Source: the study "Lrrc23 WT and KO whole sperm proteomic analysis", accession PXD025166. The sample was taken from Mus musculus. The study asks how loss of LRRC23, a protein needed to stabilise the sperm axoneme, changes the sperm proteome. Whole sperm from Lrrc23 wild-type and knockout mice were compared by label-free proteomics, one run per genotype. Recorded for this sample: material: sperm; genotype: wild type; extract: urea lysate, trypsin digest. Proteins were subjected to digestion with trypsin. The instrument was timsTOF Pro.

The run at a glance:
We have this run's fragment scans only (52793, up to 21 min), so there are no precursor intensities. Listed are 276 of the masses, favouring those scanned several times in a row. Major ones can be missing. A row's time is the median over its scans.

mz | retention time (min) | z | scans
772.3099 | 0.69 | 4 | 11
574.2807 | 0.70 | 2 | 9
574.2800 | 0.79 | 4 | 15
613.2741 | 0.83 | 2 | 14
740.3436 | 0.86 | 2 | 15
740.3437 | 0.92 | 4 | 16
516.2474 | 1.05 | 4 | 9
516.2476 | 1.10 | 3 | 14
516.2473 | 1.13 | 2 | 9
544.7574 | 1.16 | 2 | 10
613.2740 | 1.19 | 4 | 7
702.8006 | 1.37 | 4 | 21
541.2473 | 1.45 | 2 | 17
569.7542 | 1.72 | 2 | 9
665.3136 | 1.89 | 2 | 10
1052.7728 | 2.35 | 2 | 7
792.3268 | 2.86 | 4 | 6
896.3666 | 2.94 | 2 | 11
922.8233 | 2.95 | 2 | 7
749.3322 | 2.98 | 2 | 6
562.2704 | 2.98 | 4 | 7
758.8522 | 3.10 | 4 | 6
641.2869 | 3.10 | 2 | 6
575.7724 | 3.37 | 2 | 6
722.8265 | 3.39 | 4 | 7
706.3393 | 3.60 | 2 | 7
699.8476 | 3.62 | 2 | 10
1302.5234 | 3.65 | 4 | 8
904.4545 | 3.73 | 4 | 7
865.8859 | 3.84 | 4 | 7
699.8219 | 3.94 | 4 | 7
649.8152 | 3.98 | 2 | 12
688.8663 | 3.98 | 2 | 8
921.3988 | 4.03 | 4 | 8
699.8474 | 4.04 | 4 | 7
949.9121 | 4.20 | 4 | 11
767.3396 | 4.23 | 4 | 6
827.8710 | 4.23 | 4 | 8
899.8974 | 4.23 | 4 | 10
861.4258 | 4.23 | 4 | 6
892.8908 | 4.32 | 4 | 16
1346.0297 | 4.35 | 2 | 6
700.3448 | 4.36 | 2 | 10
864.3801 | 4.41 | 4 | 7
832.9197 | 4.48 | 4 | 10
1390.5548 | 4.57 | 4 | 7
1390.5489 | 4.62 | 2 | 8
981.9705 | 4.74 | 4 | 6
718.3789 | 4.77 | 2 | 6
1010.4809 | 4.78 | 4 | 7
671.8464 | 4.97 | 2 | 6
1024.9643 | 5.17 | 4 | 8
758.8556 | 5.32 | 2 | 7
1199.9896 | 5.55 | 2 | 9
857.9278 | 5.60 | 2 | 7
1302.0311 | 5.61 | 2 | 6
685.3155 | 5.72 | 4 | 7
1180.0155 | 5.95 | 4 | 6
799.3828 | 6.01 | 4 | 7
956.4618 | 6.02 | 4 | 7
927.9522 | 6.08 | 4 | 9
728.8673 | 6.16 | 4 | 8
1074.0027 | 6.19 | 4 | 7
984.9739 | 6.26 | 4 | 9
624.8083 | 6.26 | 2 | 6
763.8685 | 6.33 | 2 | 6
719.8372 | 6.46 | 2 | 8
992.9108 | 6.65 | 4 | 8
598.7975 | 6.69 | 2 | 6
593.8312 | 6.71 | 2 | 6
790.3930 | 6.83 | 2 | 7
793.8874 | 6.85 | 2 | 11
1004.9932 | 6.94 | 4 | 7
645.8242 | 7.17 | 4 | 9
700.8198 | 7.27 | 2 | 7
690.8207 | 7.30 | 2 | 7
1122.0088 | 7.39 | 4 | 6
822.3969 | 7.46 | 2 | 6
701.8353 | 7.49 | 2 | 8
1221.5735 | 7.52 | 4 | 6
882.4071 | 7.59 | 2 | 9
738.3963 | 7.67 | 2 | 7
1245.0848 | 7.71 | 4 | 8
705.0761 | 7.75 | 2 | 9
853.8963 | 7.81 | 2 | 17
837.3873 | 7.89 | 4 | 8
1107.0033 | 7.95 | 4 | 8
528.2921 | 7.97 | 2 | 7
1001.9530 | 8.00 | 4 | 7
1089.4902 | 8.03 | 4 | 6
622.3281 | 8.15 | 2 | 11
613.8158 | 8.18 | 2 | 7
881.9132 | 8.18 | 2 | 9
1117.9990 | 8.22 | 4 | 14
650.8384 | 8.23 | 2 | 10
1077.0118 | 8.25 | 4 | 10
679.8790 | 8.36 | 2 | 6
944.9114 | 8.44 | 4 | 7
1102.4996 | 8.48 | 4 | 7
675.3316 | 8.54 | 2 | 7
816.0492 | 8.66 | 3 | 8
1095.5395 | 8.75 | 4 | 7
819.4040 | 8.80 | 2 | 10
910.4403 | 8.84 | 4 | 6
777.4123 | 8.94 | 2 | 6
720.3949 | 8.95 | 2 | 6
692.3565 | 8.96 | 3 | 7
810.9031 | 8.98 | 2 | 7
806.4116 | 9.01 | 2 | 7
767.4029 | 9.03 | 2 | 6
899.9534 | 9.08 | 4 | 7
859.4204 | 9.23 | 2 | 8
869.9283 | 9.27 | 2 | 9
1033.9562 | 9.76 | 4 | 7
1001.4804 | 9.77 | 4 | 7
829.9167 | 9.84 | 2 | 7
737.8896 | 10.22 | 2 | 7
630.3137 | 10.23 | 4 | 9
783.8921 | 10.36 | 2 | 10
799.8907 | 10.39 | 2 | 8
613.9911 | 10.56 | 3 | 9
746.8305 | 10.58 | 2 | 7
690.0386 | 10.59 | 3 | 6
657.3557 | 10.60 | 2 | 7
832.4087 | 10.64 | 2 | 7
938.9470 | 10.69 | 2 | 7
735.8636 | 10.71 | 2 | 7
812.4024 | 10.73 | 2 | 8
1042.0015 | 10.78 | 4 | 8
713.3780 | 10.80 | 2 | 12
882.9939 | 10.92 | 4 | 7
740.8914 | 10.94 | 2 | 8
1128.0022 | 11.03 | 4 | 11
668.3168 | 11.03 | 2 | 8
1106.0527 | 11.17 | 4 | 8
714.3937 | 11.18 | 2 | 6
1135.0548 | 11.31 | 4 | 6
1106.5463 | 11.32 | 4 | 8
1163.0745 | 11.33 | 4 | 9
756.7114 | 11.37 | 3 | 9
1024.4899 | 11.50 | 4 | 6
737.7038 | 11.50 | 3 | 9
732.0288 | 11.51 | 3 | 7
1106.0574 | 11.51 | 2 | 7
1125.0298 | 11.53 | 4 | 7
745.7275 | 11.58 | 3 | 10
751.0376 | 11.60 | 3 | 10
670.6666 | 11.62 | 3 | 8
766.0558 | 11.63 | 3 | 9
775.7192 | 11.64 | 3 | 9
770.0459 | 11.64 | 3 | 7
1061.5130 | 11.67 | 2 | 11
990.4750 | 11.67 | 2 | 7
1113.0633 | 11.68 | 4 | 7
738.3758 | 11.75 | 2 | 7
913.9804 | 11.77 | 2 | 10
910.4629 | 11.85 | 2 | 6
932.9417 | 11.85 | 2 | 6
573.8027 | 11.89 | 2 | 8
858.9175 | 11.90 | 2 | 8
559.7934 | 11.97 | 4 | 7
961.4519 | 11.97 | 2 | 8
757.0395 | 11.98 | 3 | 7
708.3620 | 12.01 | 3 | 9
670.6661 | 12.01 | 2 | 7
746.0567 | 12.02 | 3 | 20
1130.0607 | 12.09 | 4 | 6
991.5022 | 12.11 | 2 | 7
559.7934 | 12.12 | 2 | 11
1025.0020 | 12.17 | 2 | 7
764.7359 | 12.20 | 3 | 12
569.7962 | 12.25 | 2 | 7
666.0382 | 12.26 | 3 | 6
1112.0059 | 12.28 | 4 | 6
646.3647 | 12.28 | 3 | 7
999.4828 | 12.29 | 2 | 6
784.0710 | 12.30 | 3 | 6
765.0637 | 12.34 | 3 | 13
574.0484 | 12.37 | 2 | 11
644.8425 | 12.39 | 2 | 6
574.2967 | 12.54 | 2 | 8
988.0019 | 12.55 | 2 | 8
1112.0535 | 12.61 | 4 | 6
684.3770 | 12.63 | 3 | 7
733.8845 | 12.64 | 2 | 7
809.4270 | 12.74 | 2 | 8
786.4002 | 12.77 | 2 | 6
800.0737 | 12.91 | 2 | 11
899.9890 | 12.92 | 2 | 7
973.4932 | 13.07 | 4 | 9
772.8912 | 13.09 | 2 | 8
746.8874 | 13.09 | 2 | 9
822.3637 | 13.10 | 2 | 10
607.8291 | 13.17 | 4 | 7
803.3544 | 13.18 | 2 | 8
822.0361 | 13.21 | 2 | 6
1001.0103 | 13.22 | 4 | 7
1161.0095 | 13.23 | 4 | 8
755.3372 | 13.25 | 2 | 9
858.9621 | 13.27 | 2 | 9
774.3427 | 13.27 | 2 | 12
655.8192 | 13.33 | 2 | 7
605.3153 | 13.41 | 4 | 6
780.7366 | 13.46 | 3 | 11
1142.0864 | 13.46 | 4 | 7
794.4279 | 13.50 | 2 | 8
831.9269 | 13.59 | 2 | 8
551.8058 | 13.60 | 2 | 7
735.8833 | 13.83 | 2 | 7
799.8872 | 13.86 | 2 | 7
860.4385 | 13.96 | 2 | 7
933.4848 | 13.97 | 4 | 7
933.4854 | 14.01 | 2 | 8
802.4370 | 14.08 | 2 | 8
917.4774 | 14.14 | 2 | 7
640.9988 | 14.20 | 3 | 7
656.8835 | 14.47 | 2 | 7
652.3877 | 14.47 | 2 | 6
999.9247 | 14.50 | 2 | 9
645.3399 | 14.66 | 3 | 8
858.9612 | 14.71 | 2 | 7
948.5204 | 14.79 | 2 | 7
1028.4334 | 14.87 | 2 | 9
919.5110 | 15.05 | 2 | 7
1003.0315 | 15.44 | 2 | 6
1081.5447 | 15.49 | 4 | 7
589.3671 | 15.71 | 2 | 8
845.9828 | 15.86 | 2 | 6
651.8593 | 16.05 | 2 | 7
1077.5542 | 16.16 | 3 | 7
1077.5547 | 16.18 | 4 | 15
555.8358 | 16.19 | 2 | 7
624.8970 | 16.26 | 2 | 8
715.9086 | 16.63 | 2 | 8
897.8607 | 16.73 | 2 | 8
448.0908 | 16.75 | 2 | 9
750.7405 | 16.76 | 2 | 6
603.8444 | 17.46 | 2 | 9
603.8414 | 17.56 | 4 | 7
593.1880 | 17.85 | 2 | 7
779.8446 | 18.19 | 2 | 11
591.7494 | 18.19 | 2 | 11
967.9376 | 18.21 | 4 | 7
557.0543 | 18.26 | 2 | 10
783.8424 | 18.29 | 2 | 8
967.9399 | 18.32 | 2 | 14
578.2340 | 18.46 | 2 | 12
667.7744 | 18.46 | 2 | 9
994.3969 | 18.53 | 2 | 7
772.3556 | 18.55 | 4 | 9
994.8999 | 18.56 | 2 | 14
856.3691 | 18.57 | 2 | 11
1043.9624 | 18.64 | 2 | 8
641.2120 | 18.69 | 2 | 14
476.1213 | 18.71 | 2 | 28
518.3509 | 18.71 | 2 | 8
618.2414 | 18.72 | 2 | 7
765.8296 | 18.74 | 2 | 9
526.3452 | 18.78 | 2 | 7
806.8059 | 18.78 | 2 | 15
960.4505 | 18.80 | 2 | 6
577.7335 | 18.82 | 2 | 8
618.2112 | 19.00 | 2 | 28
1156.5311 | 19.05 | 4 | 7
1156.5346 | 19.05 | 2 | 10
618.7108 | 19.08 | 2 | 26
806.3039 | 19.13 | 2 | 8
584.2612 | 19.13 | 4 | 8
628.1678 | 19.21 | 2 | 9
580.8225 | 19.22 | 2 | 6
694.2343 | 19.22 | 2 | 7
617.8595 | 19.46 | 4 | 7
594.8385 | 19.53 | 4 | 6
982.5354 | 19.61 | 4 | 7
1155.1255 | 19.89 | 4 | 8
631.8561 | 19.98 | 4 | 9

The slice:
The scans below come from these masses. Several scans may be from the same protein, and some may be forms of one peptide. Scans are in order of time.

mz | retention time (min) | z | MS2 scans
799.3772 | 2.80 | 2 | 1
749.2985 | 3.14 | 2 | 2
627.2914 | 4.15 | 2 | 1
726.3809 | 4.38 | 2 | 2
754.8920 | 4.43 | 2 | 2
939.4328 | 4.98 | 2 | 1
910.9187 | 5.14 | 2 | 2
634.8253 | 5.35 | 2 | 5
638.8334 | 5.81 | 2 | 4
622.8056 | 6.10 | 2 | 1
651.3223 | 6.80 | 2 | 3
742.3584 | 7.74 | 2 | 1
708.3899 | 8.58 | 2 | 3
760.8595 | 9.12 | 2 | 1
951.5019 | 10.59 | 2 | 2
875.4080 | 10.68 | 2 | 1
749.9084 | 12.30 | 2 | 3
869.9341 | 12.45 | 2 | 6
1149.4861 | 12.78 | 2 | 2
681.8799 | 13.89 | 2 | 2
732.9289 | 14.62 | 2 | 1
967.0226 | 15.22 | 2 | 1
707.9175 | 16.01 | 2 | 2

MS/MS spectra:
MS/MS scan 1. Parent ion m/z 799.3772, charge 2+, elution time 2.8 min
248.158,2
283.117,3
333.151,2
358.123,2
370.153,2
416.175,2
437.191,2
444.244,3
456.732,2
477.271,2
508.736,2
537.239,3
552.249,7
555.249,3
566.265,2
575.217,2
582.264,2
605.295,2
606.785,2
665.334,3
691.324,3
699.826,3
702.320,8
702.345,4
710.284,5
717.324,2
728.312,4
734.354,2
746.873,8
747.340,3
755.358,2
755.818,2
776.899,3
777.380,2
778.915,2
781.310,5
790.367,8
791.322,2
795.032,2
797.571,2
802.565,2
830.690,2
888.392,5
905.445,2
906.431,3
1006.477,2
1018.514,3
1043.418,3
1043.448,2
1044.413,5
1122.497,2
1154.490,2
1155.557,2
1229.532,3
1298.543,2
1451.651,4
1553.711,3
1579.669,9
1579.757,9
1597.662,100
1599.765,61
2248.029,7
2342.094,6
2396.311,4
Putative IDs:
1) AQQDHLNQADASATK [0.90]
From: Protein Hook homolog 1 (Hook1, Q8BIL5)
What each peak is:
| m/z | ion |
|---|---|
| 248.16 | y2 |
| 477.27 | y5 |
| 552.25 | b10-H2O++ |
| 691.32 | y13-NH3++ |
| 699.83 | y13++ |
| 717.32 | b14-H2O++ |
| 755.36 | y14-NH3++ |
| 790.37 | prec-H2O++ |
| 888.39 | y9-NH3 |
| 905.45 | y9 |
| 1006.48 | b9 |
| 1018.51 | y10 |
| 1155.56 | y11 |
| 1451.65 | b14 |

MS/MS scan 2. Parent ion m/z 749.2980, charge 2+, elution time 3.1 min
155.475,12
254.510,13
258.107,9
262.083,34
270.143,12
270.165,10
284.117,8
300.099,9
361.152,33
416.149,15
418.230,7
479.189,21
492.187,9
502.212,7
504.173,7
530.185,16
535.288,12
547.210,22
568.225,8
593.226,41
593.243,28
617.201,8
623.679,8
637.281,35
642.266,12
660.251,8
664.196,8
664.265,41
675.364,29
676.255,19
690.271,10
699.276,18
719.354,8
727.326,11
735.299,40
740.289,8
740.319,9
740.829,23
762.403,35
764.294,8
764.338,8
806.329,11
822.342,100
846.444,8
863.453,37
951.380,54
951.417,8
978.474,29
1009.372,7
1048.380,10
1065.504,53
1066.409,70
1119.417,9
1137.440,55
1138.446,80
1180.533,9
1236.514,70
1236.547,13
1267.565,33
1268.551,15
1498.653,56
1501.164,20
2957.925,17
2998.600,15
Putative IDs:
1) TC[+57.0215]VADESAANC[+57.0215]D[+57.0215]K [0.70]
From: Albumin (Alb, P07724), if the peptide is right
What each peak is:
| m/z | ion |
|---|---|
| 262.08 | b2 |
| 361.15 | b3 |
| 479.19 | y3 |
| 547.21 | b5 |
| 593.24 | y4 |
| 664.27 | y5 |
| 676.26 | b6 |
| 690.27 | y12-NH3++ |
| 735.30 | y6 |
| 740.29 | prec-H2O++ |
| 822.34 | y7 |
| 951.38 | y8 |
| 1048.38 | y9-H2O |
| 1066.41 | y9 |
| 1119.42 | y10-H2O |
| 1137.44 | y10 |
| 1236.51 | y11 |

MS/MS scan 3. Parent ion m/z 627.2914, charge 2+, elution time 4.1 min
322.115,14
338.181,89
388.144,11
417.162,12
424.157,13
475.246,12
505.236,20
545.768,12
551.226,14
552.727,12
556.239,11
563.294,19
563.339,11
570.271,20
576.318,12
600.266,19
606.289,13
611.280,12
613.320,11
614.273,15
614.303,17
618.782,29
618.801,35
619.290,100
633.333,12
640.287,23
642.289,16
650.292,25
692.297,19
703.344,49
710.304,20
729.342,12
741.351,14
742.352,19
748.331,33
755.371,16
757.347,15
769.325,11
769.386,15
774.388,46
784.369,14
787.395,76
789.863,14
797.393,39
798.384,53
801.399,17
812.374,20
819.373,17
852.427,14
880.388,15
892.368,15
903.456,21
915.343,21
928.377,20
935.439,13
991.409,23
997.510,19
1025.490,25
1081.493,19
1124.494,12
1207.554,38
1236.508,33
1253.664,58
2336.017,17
Putative IDs:
1) GGNNHAVEHYR [0.99]
From: Ubiquitin carboxyl-terminal hydrolase 5 (Usp5, P56399)
What each peak is:
| m/z | ion |
|---|---|
| 338.18 | y2 |
| 475.25 | y3 |
| 551.23 | b6 |
| 570.27 | y9++ |
| 618.78 | prec-NH3++ |
| 650.29 | b7 |
| 703.34 | y5 |
| 774.39 | y6 |
| 1025.49 | y8 |

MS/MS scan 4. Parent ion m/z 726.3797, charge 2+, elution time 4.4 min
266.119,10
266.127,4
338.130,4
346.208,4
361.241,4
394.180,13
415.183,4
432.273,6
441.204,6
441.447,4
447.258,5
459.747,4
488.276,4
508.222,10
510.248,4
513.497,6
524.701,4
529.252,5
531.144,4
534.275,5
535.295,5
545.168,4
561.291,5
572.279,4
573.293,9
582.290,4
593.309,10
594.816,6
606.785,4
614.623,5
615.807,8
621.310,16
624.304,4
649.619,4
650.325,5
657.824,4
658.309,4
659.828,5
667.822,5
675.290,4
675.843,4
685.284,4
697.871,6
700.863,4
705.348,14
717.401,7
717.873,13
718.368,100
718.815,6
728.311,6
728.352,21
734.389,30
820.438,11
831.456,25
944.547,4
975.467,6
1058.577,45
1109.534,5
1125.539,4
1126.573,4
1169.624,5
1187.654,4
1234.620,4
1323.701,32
Putative IDs:
1) GAHQNIIPSSTGAAK [0.99]
From: Glyceraldehyde-3-phosphate dehydrogenase, testis-specific (Gapdhs, Q64467)
What each peak is:
| m/z | ion |
|---|---|
| 266.13 | b3 |
| 346.21 | y4 |
| 394.18 | b4 |
| 447.26 | y5 |
| 459.75 | b9++ |
| 508.22 | b5 |
| 573.29 | b12-H2O++ |
| 582.29 | b12++ |
| 621.31 | b6 |
| 697.87 | y14++ |
| 717.87 | prec-NH3++ |
| 718.37 | y8 |
| 734.39 | b7 |
| 831.46 | b8 |
| 944.55 | y10 |
| 1058.58 | y11 |
| 1169.62 | y12-NH3 |
| 1234.62 | b13 |
| 1323.70 | y13 |

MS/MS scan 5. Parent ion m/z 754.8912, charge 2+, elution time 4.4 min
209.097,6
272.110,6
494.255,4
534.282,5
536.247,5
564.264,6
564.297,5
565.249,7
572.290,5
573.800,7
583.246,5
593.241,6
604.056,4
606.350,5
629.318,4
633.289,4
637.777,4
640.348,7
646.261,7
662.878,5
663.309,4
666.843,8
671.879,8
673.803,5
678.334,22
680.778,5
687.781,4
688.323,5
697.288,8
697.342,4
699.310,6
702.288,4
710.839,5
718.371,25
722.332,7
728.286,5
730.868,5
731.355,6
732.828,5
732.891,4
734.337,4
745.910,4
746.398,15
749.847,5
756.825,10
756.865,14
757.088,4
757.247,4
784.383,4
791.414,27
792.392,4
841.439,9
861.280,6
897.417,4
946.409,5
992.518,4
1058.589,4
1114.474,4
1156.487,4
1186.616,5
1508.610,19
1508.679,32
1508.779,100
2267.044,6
Putative IDs:
1) GAH[+57.0215]QNIIPSSTGAAK [0.20]
2) [+57.0215]-GAHQNIIPSSTGAAK [0.10]
From: Glyceraldehyde-3-phosphate dehydrogenase, testis-specific (Gapdhs, Q64467), if the peptide is right
What each peak is under the best match:
| m/z | ion |
|---|---|
| 534.28 | y6 |
| 565.25 | b5 |
| 678.33 | b6 |
| 718.37 | y8 |
| 791.41 | b7 |
| 1058.59 | y11 |
| 1508.78 | prec |

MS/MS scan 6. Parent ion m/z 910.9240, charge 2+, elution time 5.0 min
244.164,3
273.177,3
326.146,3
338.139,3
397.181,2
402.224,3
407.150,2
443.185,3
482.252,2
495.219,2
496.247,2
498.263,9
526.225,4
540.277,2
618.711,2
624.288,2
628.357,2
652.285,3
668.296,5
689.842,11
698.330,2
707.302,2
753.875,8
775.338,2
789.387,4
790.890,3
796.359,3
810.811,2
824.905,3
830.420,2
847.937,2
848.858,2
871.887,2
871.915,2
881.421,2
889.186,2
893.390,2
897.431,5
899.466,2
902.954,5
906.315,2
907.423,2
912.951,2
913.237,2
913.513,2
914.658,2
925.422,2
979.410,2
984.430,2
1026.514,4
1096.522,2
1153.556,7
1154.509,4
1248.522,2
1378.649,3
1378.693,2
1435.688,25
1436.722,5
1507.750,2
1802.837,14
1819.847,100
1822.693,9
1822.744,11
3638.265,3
Putative IDs:
1) GDAAAGPGAGAGAGAAAEPEPR [0.90]
From: Nucleoredoxin (Nxn, P97346)
What each peak is:
| m/z | ion |
|---|---|
| 443.19 | b6 |
| 498.26 | y4 |
| 668.30 | b9 |
| 689.84 | y16++ |
| 707.30 | b10-H2O |
| 753.88 | y18++ |
| 789.39 | y19++ |
| 796.36 | b11 |
| 824.91 | y20++ |
| 897.43 | y9 |
| 1096.52 | y12 |
| 1153.56 | y13 |
| 1378.69 | y16 |
| 1435.69 | y17 |

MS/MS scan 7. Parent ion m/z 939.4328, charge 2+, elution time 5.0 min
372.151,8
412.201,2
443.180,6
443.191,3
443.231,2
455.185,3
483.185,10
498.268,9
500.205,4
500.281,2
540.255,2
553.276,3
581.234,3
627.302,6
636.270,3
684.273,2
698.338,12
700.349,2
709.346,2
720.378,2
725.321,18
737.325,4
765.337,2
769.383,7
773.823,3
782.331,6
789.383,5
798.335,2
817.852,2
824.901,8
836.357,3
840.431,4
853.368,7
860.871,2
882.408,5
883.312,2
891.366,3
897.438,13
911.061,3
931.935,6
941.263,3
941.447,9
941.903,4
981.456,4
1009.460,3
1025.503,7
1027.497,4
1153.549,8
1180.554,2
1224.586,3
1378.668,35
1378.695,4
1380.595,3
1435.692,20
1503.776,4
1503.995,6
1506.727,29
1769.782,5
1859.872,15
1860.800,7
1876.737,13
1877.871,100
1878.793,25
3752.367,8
Compared with scan 6, the neutral mass is about 57.02 Da heavier. Shared peaks include scan 6's y4, y9, y13, y16, y17, y19++ and y20++. Moved by the same mass: scan 6's b6 to 500.21, b9 to 725.32, b11 to 853.37.
Putative IDs:
1) [+57.0215]-GDAAAGPGAGAGAGAAAEPEPR [0.80]
2) GD[+57.0215]AAAGPGAGAGAGAAAEPEPR [0.05]
From: Nucleoredoxin (Nxn, P97346)
What each peak is under the best match:
| m/z | ion |
|---|---|
| 372.15 | b4 |
| 443.19 | b5 |
| 498.27 | y4 |
| 500.21 | b6 |
| 540.26 | y12-NH3++ |
| 627.30 | y5 |
| 636.27 | b8-H2O |
| 698.34 | y6 |
| 709.35 | y17-H2O++ |
| 725.32 | b9 |
| 769.38 | y7 |
| 782.33 | b10 |
| 789.38 | y19++ |
| 824.90 | y20++ |
| 840.43 | y8 |
| 853.37 | b11 |
| 882.41 | y21++ |
| 897.44 | y9 |
| 981.46 | b13 |
| 1025.50 | y11 |
| 1153.55 | y13 |
| 1180.55 | b16 |
| 1224.59 | y14 |
| 1378.67 | y16 |
| 1380.60 | b18 |
| 1435.69 | y17 |
| 1506.73 | y18 |
| 1877.87 | prec |

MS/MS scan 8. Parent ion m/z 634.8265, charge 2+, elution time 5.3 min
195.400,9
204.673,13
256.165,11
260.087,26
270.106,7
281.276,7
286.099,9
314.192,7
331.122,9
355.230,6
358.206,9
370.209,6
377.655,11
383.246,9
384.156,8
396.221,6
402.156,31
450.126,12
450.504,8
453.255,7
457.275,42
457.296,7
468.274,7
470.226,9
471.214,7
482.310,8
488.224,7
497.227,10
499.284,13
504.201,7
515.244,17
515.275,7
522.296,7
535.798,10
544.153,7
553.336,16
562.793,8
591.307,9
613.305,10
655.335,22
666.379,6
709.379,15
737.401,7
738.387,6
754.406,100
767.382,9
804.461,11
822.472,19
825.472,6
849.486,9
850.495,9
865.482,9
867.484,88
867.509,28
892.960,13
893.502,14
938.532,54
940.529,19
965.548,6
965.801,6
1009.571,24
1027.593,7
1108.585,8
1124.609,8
Putative IDs: not identified

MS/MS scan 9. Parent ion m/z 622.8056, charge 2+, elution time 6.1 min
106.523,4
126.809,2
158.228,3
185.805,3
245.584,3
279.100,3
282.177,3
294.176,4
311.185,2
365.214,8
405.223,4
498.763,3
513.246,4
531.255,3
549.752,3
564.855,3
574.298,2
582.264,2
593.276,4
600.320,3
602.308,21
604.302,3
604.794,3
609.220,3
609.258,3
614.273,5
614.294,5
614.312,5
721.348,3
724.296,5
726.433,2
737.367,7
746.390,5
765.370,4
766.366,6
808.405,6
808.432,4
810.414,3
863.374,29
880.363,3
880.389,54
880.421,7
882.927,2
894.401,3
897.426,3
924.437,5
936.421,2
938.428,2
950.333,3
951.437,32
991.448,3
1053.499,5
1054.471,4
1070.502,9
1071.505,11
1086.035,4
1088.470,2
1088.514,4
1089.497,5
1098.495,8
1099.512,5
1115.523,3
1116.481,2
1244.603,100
Putative IDs:
1) RPGYGAYDAFK [0.99]
From: Eukaryotic translation initiation factor 2 subunit 1 (Eif2s1, Q6ZWX6)
What each peak is:
| m/z | ion |
|---|---|
| 294.18 | y2 |
| 311.19 | b3 |
| 365.21 | y3 |
| 549.75 | b10++ |
| 602.31 | b6 |
| 614.29 | prec-NH3++ |
| 737.37 | a7 |
| 765.37 | b7 |
| 863.37 | b8-NH3 |
| 880.39 | b8 |
| 951.44 | b9 |
| 991.45 | y9 |
| 1070.50 | y10-H2O |
| 1071.51 | y10-H2O isotope |
| 1088.51 | y10 |
| 1098.50 | b10 |
| 1244.60 | prec |

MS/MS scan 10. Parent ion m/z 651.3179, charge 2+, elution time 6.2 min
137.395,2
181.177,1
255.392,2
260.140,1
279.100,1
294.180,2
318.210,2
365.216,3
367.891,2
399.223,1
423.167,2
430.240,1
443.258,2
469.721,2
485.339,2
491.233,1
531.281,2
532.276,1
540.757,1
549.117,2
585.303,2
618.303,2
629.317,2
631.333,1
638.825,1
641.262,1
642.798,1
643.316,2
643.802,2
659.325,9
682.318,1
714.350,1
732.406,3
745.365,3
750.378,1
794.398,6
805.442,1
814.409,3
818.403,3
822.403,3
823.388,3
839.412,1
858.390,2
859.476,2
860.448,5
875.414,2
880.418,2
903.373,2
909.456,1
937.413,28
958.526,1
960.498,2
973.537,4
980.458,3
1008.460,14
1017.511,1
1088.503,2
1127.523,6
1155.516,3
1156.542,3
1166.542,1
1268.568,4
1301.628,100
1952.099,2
Relative to scan 9, this peptide measures about 57.02 Da heavier. Shared peaks include that scan's y2, y3 and y10. Shifted by that mass: that scan's b6 to 659.33, b7 to 822.40, b8 to 937.41, b9 to 1008.46, b10 to 1155.52.
Putative IDs:
1) [+57.0215]-RPGYGAYDAFK [0.80]
From: Eukaryotic translation initiation factor 2 subunit 1 (Eif2s1, Q6ZWX6), if the peptide is right
What each peak is:
| m/z | ion |
|---|---|
| 294.18 | y2 |
| 365.22 | y3 |
| 631.33 | a6 |
| 642.80 | prec-NH3++ |
| 643.32 | y5 |
| 659.33 | b6 |
| 714.35 | y6 |
| 794.40 | a7 |
| 822.40 | b7 |
| 937.41 | b8 |
| 980.46 | a9 |
| 1008.46 | b9 |
| 1088.50 | y10 |
| 1127.52 | a10 |
| 1155.52 | b10 |
| 1301.63 | prec |

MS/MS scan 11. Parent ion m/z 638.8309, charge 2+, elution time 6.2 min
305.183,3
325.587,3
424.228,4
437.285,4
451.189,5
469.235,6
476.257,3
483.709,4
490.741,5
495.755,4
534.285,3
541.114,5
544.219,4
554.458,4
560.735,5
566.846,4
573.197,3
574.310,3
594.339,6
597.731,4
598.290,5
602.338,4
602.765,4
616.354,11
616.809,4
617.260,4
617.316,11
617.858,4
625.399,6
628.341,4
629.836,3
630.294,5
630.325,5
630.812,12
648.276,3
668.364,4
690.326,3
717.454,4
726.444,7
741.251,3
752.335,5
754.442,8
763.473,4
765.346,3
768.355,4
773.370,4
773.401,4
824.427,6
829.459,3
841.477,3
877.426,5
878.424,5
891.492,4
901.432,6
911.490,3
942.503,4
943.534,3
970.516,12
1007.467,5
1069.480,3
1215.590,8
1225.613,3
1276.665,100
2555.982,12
Putative IDs:
1) RIEILESEC[+57.0215]K [0.90]
From: Protein Hook homolog 1 (Hook1, Q8BIL5)
What each peak is:
| m/z | ion |
|---|---|
| 625.40 | b5 |
| 726.44 | a6 |
| 754.44 | b6 |
| 765.35 | y6 |
| 841.48 | b7 |
| 878.42 | y7 |
| 970.52 | b8 |
| 1007.47 | y8 |

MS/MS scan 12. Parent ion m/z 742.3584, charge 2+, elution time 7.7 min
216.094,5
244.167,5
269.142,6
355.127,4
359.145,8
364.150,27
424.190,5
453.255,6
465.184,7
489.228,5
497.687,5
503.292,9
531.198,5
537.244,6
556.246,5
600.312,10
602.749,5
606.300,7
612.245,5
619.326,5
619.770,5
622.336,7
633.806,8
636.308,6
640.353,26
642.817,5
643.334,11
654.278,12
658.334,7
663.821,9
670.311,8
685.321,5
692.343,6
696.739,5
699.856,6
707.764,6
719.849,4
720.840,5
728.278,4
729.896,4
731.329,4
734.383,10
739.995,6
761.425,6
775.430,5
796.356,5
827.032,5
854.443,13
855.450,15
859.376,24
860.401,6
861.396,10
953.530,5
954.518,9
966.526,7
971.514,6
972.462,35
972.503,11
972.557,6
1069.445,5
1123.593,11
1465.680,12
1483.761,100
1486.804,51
Putative IDs:
1) TGGGEEVDVHSLGAR [0.85]
From: Nucleoredoxin (Nxn, P97346)
What each peak is:
| m/z | ion |
|---|---|
| 216.09 | b3 |
| 503.29 | y5 |
| 531.20 | b6 |
| 606.30 | y11++ |
| 622.34 | y6-H2O |
| 640.35 | y6 |
| 854.44 | y8 |
| 953.53 | y9 |

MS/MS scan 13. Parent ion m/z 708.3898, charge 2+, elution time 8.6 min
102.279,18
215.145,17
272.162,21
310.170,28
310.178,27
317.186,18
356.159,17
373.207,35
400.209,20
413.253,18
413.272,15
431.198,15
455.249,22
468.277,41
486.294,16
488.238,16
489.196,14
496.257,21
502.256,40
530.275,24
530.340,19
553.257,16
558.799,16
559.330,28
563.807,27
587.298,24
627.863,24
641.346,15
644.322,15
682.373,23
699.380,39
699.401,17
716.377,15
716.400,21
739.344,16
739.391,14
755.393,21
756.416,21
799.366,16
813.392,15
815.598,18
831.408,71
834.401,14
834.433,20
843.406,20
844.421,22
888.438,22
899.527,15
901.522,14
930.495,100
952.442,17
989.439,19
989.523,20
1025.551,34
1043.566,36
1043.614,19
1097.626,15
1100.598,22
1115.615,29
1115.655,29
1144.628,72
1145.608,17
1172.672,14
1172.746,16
Putative IDs:
1) DKEPLISFLEPK [0.50]
2) DKEPLISFLPEK [0.25]
From: Zinc finger homeobox protein 4 (Zfhx4, Q9JJN2), if the peptide is right
What each peak is under the best match:
| m/z | ion |
|---|---|
| 373.21 | y3 |
| 468.28 | y4-H2O |
| 486.29 | y4 |
| 699.38 | prec-H2O++ |
| 930.50 | b8 |
| 1025.55 | b9-H2O |
| 1043.57 | b9 |
| 1043.61 | y9 |
| 1172.67 | y10 |

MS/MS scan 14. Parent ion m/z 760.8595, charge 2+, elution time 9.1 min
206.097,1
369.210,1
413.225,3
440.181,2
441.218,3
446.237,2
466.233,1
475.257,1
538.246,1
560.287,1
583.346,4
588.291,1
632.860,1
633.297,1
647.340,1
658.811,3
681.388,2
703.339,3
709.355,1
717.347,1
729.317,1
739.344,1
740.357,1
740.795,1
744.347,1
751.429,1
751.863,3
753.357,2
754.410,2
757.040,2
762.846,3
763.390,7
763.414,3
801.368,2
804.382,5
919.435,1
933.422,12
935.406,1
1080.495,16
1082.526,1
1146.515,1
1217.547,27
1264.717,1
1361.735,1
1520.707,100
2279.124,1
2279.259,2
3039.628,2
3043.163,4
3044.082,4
Putative IDs:
1) GFVHFETQEAAER [0.99]
From: Polyadenylate-binding protein 1 (Pabpc1, P29341)
What each peak is:
| m/z | ion |
|---|---|
| 413.23 | a4 |
| 441.22 | b4 |
| 446.24 | y4 |
| 538.25 | b9++ |
| 588.29 | b5 |
| 658.81 | y11++ |
| 703.34 | y6 |
| 717.35 | b6 |
| 751.86 | prec-H2O++ |
| 804.38 | y7 |
| 933.42 | y8 |
| 1080.50 | y9 |
| 1146.52 | b10 |
| 1217.55 | b11 |
| 1520.71 | prec |

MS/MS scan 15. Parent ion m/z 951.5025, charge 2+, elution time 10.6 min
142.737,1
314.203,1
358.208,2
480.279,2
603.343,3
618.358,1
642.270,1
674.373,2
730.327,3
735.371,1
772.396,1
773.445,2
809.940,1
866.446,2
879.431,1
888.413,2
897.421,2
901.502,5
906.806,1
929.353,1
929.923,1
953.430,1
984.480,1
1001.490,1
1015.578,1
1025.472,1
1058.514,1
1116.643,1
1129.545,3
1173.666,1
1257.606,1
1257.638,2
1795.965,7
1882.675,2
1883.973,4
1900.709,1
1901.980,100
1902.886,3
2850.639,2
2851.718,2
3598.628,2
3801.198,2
Putative IDs:
1) LGASSENAGTLGAVAGSAAGLK [0.90]
From: Multifunctional protein CAD (Cad, B2RQC6)
What each peak is:
| m/z | ion |
|---|---|
| 603.34 | y7 |
| 642.27 | b7-NH3 |
| 674.37 | y8 |
| 730.33 | b8 |
| 735.37 | y17-NH3++ |
| 773.45 | y9 |
| 866.45 | y20++ |
| 888.41 | b10 |
| 901.50 | y11 |
| 984.48 | b11-NH3 |
| 1001.49 | b11 |
| 1058.51 | b12 |
| 1129.55 | b13 |
| 1901.98 | prec |

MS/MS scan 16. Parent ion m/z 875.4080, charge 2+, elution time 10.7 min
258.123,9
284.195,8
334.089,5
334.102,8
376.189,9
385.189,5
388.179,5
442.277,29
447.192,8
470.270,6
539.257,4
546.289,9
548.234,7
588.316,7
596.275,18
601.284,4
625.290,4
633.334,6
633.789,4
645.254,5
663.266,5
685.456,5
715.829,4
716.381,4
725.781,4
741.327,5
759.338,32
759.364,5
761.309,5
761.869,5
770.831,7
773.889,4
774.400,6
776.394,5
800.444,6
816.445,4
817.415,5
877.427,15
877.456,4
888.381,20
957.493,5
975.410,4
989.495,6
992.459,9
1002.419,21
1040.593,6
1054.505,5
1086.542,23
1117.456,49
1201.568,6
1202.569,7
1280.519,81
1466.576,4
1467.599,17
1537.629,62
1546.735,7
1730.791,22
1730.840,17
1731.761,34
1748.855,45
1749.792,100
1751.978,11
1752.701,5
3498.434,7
Putative IDs:
1) LVAWYDNEYGYSNR [0.90]
From: Glyceraldehyde-3-phosphate dehydrogenase, testis-specific (Gapdhs, Q64467)
What each peak is:
| m/z | ion |
|---|---|
| 284.20 | b3 |
| 376.19 | y3 |
| 442.28 | a4 |
| 470.27 | b4 |
| 539.26 | y4 |
| 596.28 | y5 |
| 633.33 | b5 |
| 741.33 | y6-H2O |
| 759.34 | y6 |
| 888.38 | y7 |
| 1002.42 | y8 |
| 1117.46 | y9 |
| 1280.52 | y10 |
| 1466.58 | y11 |
| 1537.63 | y12 |

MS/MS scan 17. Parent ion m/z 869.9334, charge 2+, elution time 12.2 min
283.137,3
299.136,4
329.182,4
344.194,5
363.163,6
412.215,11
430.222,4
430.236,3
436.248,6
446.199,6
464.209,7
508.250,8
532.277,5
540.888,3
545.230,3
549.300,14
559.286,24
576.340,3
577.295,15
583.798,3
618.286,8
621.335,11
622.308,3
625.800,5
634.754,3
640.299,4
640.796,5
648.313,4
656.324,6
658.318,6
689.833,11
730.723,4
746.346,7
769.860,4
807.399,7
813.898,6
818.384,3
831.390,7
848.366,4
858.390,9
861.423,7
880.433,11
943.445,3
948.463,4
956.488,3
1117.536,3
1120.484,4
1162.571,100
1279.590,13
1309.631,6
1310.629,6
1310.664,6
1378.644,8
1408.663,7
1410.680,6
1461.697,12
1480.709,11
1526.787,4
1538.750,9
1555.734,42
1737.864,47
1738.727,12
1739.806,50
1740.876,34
Putative IDs:
1) LSQTFPNAD[+57.0215]FAEITK [0.20]
2) LSQTFPNADFAE[+57.0215]ITK [0.20]
From: Albumin (Alb, P07724), if the peptide is right
What each peak is under the best match:
| m/z | ion |
|---|---|
| 283.14 | int. PNA |
| 329.18 | b3 |
| 412.22 | b4-H2O |
| 430.24 | b4 |
| 464.21 | int. SQTF |
| 549.30 | a5 |
| 559.29 | b5-H2O |
| 577.30 | b5 |
| 861.42 | prec-NH3++ |
| 880.43 | y7 |
| 1162.57 | y10 |
| 1309.63 | y11 |
| 1310.63 | y11 isotope |
| 1378.64 | b12 |
| 1410.68 | y12 |
| 1538.75 | y13 |

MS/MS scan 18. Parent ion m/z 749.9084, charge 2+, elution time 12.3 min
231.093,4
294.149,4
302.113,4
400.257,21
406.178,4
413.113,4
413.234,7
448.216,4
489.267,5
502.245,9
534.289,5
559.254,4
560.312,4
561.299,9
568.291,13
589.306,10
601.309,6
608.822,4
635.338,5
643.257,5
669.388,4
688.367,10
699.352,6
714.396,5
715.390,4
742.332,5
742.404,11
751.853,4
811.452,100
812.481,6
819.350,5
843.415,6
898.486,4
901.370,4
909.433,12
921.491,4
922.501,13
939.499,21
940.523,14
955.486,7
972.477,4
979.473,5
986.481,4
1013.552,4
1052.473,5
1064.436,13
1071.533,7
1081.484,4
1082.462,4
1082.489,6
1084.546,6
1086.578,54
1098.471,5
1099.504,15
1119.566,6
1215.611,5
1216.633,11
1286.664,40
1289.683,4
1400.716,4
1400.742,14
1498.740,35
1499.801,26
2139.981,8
Putative IDs:
1) VLAEFQPLVEEPK [0.99]
From: Albumin (Alb, P07724)
What each peak is:
| m/z | ion |
|---|---|
| 413.23 | b4 |
| 502.25 | y4 |
| 560.31 | b5 |
| 568.29 | int. PLVEE |
| 601.31 | y5 |
| 688.37 | b6 |
| 714.40 | y6 |
| 811.45 | y7 |
| 898.49 | b8 |
| 921.49 | y8-H2O |
| 922.50 | y8-NH3 |
| 939.50 | y8 |
| 1086.58 | y9 |
| 1215.61 | y10 |
| 1286.66 | y11 |

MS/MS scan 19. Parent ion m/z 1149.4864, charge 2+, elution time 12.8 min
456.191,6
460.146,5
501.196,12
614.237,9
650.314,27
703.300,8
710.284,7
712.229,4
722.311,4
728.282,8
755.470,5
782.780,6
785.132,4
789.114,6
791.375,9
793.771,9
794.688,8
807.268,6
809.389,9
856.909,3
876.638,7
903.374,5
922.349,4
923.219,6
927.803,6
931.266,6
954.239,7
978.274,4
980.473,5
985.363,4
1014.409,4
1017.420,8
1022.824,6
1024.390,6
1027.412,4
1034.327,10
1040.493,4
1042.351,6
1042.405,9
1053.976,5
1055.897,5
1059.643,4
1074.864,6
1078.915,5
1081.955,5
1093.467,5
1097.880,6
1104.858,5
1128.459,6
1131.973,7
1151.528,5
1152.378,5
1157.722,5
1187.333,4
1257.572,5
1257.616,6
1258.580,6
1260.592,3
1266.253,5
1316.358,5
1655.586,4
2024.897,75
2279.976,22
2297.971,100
Putative IDs:
1) [+57.0215]-DTPENNPDTPFDFTPENYK [0.40]
From: NADH dehydrogenase [ubiquinone] flavoprotein 2, mitochondrial (Ndufv2, Q9D6J6), if the peptide is right
What each peak is:
| m/z | ion |
|---|---|
| 614.24 | b5 |
| 650.31 | y5 |
| 710.28 | b6-H2O |
| 728.28 | b6 |
| 922.35 | b8-H2O |
| 1024.39 | b9-NH3 |
| 1257.57 | y10 |
| 1258.58 | y10 isotope |
| 2024.90 | y17 |
| 2297.97 | prec |

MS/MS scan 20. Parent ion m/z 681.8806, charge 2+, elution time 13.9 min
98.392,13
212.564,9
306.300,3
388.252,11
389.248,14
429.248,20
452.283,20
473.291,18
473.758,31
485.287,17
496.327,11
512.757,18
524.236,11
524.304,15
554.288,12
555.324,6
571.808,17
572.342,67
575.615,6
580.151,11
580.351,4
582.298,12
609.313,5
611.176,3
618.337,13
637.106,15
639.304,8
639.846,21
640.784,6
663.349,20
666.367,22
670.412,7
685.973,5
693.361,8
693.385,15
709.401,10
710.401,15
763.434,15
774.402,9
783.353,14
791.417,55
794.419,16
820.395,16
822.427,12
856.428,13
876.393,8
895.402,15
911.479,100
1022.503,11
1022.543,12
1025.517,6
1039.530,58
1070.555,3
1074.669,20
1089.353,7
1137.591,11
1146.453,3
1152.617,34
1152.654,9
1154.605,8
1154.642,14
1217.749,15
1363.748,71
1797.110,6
Putative IDs:
1) PLIQAMHPSLAGK [0.99]
From: Polyadenylate-binding protein 1 (Pabpc1, P29341)
What each peak is:
| m/z | ion |
|---|---|
| 388.25 | y4 |
| 452.28 | b4 |
| 555.32 | y6-NH3 |
| 571.81 | b11-NH3++ |
| 572.34 | y6 |
| 709.40 | y7 |
| 774.40 | b7-NH3 |
| 791.42 | b7 |
| 822.43 | y8-H2O |
| 911.48 | y9 |
| 1022.50 | y10-NH3 |
| 1039.53 | y10 |
| 1152.62 | y11 |

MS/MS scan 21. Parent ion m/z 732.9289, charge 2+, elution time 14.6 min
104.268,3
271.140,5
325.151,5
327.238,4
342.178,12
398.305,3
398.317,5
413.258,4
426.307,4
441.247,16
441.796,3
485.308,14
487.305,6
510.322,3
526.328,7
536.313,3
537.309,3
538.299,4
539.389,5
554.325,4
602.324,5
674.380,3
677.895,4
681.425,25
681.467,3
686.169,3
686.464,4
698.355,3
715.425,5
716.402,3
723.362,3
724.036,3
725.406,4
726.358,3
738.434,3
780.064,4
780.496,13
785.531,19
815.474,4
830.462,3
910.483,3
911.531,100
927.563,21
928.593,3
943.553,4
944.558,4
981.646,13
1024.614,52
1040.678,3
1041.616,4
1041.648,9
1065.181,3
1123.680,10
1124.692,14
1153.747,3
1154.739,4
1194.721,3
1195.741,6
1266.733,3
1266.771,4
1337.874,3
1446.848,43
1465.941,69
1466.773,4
Putative IDs:
1) QAAAVLPVLDLAQR [0.85]
From: NADH dehydrogenase [ubiquinone] flavoprotein 2, mitochondrial (Ndufv2, Q9D6J6)
What each peak is:
| m/z | ion |
|---|---|
| 271.14 | b3 |
| 325.15 | b4-NH3 |
| 342.18 | b4 |
| 441.25 | b5 |
| 487.31 | y4 |
| 536.31 | b6-H2O |
| 537.31 | b6-NH3 |
| 554.33 | b6 |
| 602.32 | y5 |
| 911.53 | y8 |
| 1024.61 | y9 |
| 1123.68 | y10 |
| 1194.72 | y11 |

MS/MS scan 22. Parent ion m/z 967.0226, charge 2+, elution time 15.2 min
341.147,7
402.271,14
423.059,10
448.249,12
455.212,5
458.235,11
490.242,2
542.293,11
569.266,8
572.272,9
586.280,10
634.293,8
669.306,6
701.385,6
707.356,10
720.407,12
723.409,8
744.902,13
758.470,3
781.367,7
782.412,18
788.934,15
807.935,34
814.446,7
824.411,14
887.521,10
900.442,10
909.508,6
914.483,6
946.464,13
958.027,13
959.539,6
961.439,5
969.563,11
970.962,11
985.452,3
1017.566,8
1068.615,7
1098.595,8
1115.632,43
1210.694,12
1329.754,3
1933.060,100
Putative IDs:
1) TLSSSQTIVEEALTAGVVK [0.90]
From: Tetratricopeptide repeat protein 12 (Ttc12, Q8BW49)
What each peak is:
| m/z | ion |
|---|---|
| 402.27 | y4 |
| 586.28 | b6-H2O |
| 720.41 | y14-H2O++ |
| 758.47 | y8 |
| 807.94 | y16-NH3++ |
| 887.52 | y9 |
| 958.03 | prec-H2O++ |
| 1098.60 | y11-NH3 |
| 1115.63 | y11 |
| 1210.69 | y12-H2O |
| 1329.75 | y13 |
| 1933.06 | prec |

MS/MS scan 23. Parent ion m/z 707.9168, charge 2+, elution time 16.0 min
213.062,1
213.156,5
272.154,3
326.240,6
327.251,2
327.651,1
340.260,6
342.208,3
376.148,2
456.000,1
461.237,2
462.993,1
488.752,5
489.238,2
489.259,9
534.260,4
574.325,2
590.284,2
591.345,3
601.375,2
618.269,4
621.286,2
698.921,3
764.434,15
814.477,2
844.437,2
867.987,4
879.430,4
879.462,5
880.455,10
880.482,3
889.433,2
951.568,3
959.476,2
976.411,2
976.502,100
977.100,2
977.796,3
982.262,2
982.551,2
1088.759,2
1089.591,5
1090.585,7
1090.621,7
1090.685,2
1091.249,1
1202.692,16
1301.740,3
Putative IDs:
1) IVILPDYLEIAR [0.99]
From: Ubiquitin carboxyl-terminal hydrolase 5 (Usp5, P56399)
What each peak is:
| m/z | ion |
|---|---|
| 213.16 | b2 |
| 326.24 | b3 |
| 342.21 | y3-NH3 |
| 376.15 | int. PDY |
| 488.75 | y8++ |
| 601.38 | y5 |
| 698.92 | prec-H2O++ |
| 764.43 | y6 |
| 814.48 | b7 |
| 879.46 | y7 |
| 959.48 | y8-NH3 |
| 976.50 | y8 |
| 1089.59 | y9 |
| 1090.59 | y9 isotope |
| 1202.69 | y10 |
| 1301.74 | y11 |

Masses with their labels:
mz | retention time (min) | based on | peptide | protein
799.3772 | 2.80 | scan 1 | AQQDHLNQADASATK | Hook1
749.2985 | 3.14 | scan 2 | TC[+57.0215]VADESAANC[+57.0215]D[+57.0215]K (uncertain) | Alb, if the peptide is right
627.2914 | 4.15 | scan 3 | GGNNHAVEHYR | Usp5
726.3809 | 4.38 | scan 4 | GAHQNIIPSSTGAAK | Gapdhs
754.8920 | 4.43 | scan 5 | GAH[+57.0215]QNIIPSSTGAAK (only a guess) | Gapdhs, if the peptide is right
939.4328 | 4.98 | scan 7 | [+57.0215]-GDAAAGPGAGAGAGAAAEPEPR (site uncertain) | Nxn
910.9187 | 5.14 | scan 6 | GDAAAGPGAGAGAGAAAEPEPR | Nxn
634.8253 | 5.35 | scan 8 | no label | -
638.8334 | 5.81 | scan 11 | RIEILESEC[+57.0215]K | Hook1
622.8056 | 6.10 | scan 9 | RPGYGAYDAFK | Eif2s1
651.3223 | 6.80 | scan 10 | [+57.0215]-RPGYGAYDAFK (uncertain) | Eif2s1, if the peptide is right
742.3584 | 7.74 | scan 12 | TGGGEEVDVHSLGAR | Nxn
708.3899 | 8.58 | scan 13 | DKEPLISFLEPK (uncertain) | Zfhx4, if the peptide is right
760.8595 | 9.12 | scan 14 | GFVHFETQEAAER | Pabpc1
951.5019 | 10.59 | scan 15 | LGASSENAGTLGAVAGSAAGLK | Cad
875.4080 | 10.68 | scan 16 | LVAWYDNEYGYSNR | Gapdhs
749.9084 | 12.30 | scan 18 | VLAEFQPLVEEPK | Alb
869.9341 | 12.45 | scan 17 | LSQTFPNAD[+57.0215]FAEITK (only a guess) | Alb, if the peptide is right
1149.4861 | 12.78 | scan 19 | [+57.0215]-DTPENNPDTPFDFTPENYK (only a guess) | Ndufv2, if the peptide is right
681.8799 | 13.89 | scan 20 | PLIQAMHPSLAGK | Pabpc1
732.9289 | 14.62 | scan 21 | QAAAVLPVLDLAQR | Ndufv2
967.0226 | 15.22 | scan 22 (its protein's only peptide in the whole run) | TLSSSQTIVEEALTAGVVK | Ttc12 (rests on one peptide)
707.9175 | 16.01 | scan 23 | IVILPDYLEIAR | Usp5

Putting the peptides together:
- Scans 1 and 11: 2 peptides of Protein Hook homolog 1 (Hook1, Q8BIL5). These scans cover residues 435-449 and 644-653 of its 728 residues.
- Scans 3 and 23: 2 peptides of Ubiquitin carboxyl-terminal hydrolase 5 (Usp5, P56399). These scans cover residues 122-133 and 228-238 of its 858 residues.
- Scans 4 and 16: 2 peptides of Glyceraldehyde-3-phosphate dehydrogenase, testis-specific (Gapdhs, Q64467). These scans cover residues 305-319 and 414-427 of its 440 residues. Scan 5 may belong here too.
- Scans 6, 7 and 12: 2 peptides of Nucleoredoxin (Nxn, P97346). These scans cover residues 15-29 and 62-83 of its 435 residues.
- Scans 14 and 20: 2 peptides of Polyadenylate-binding protein 1 (Pabpc1, P29341). These scans cover residues 141-153 and 568-580 of its 636 residues.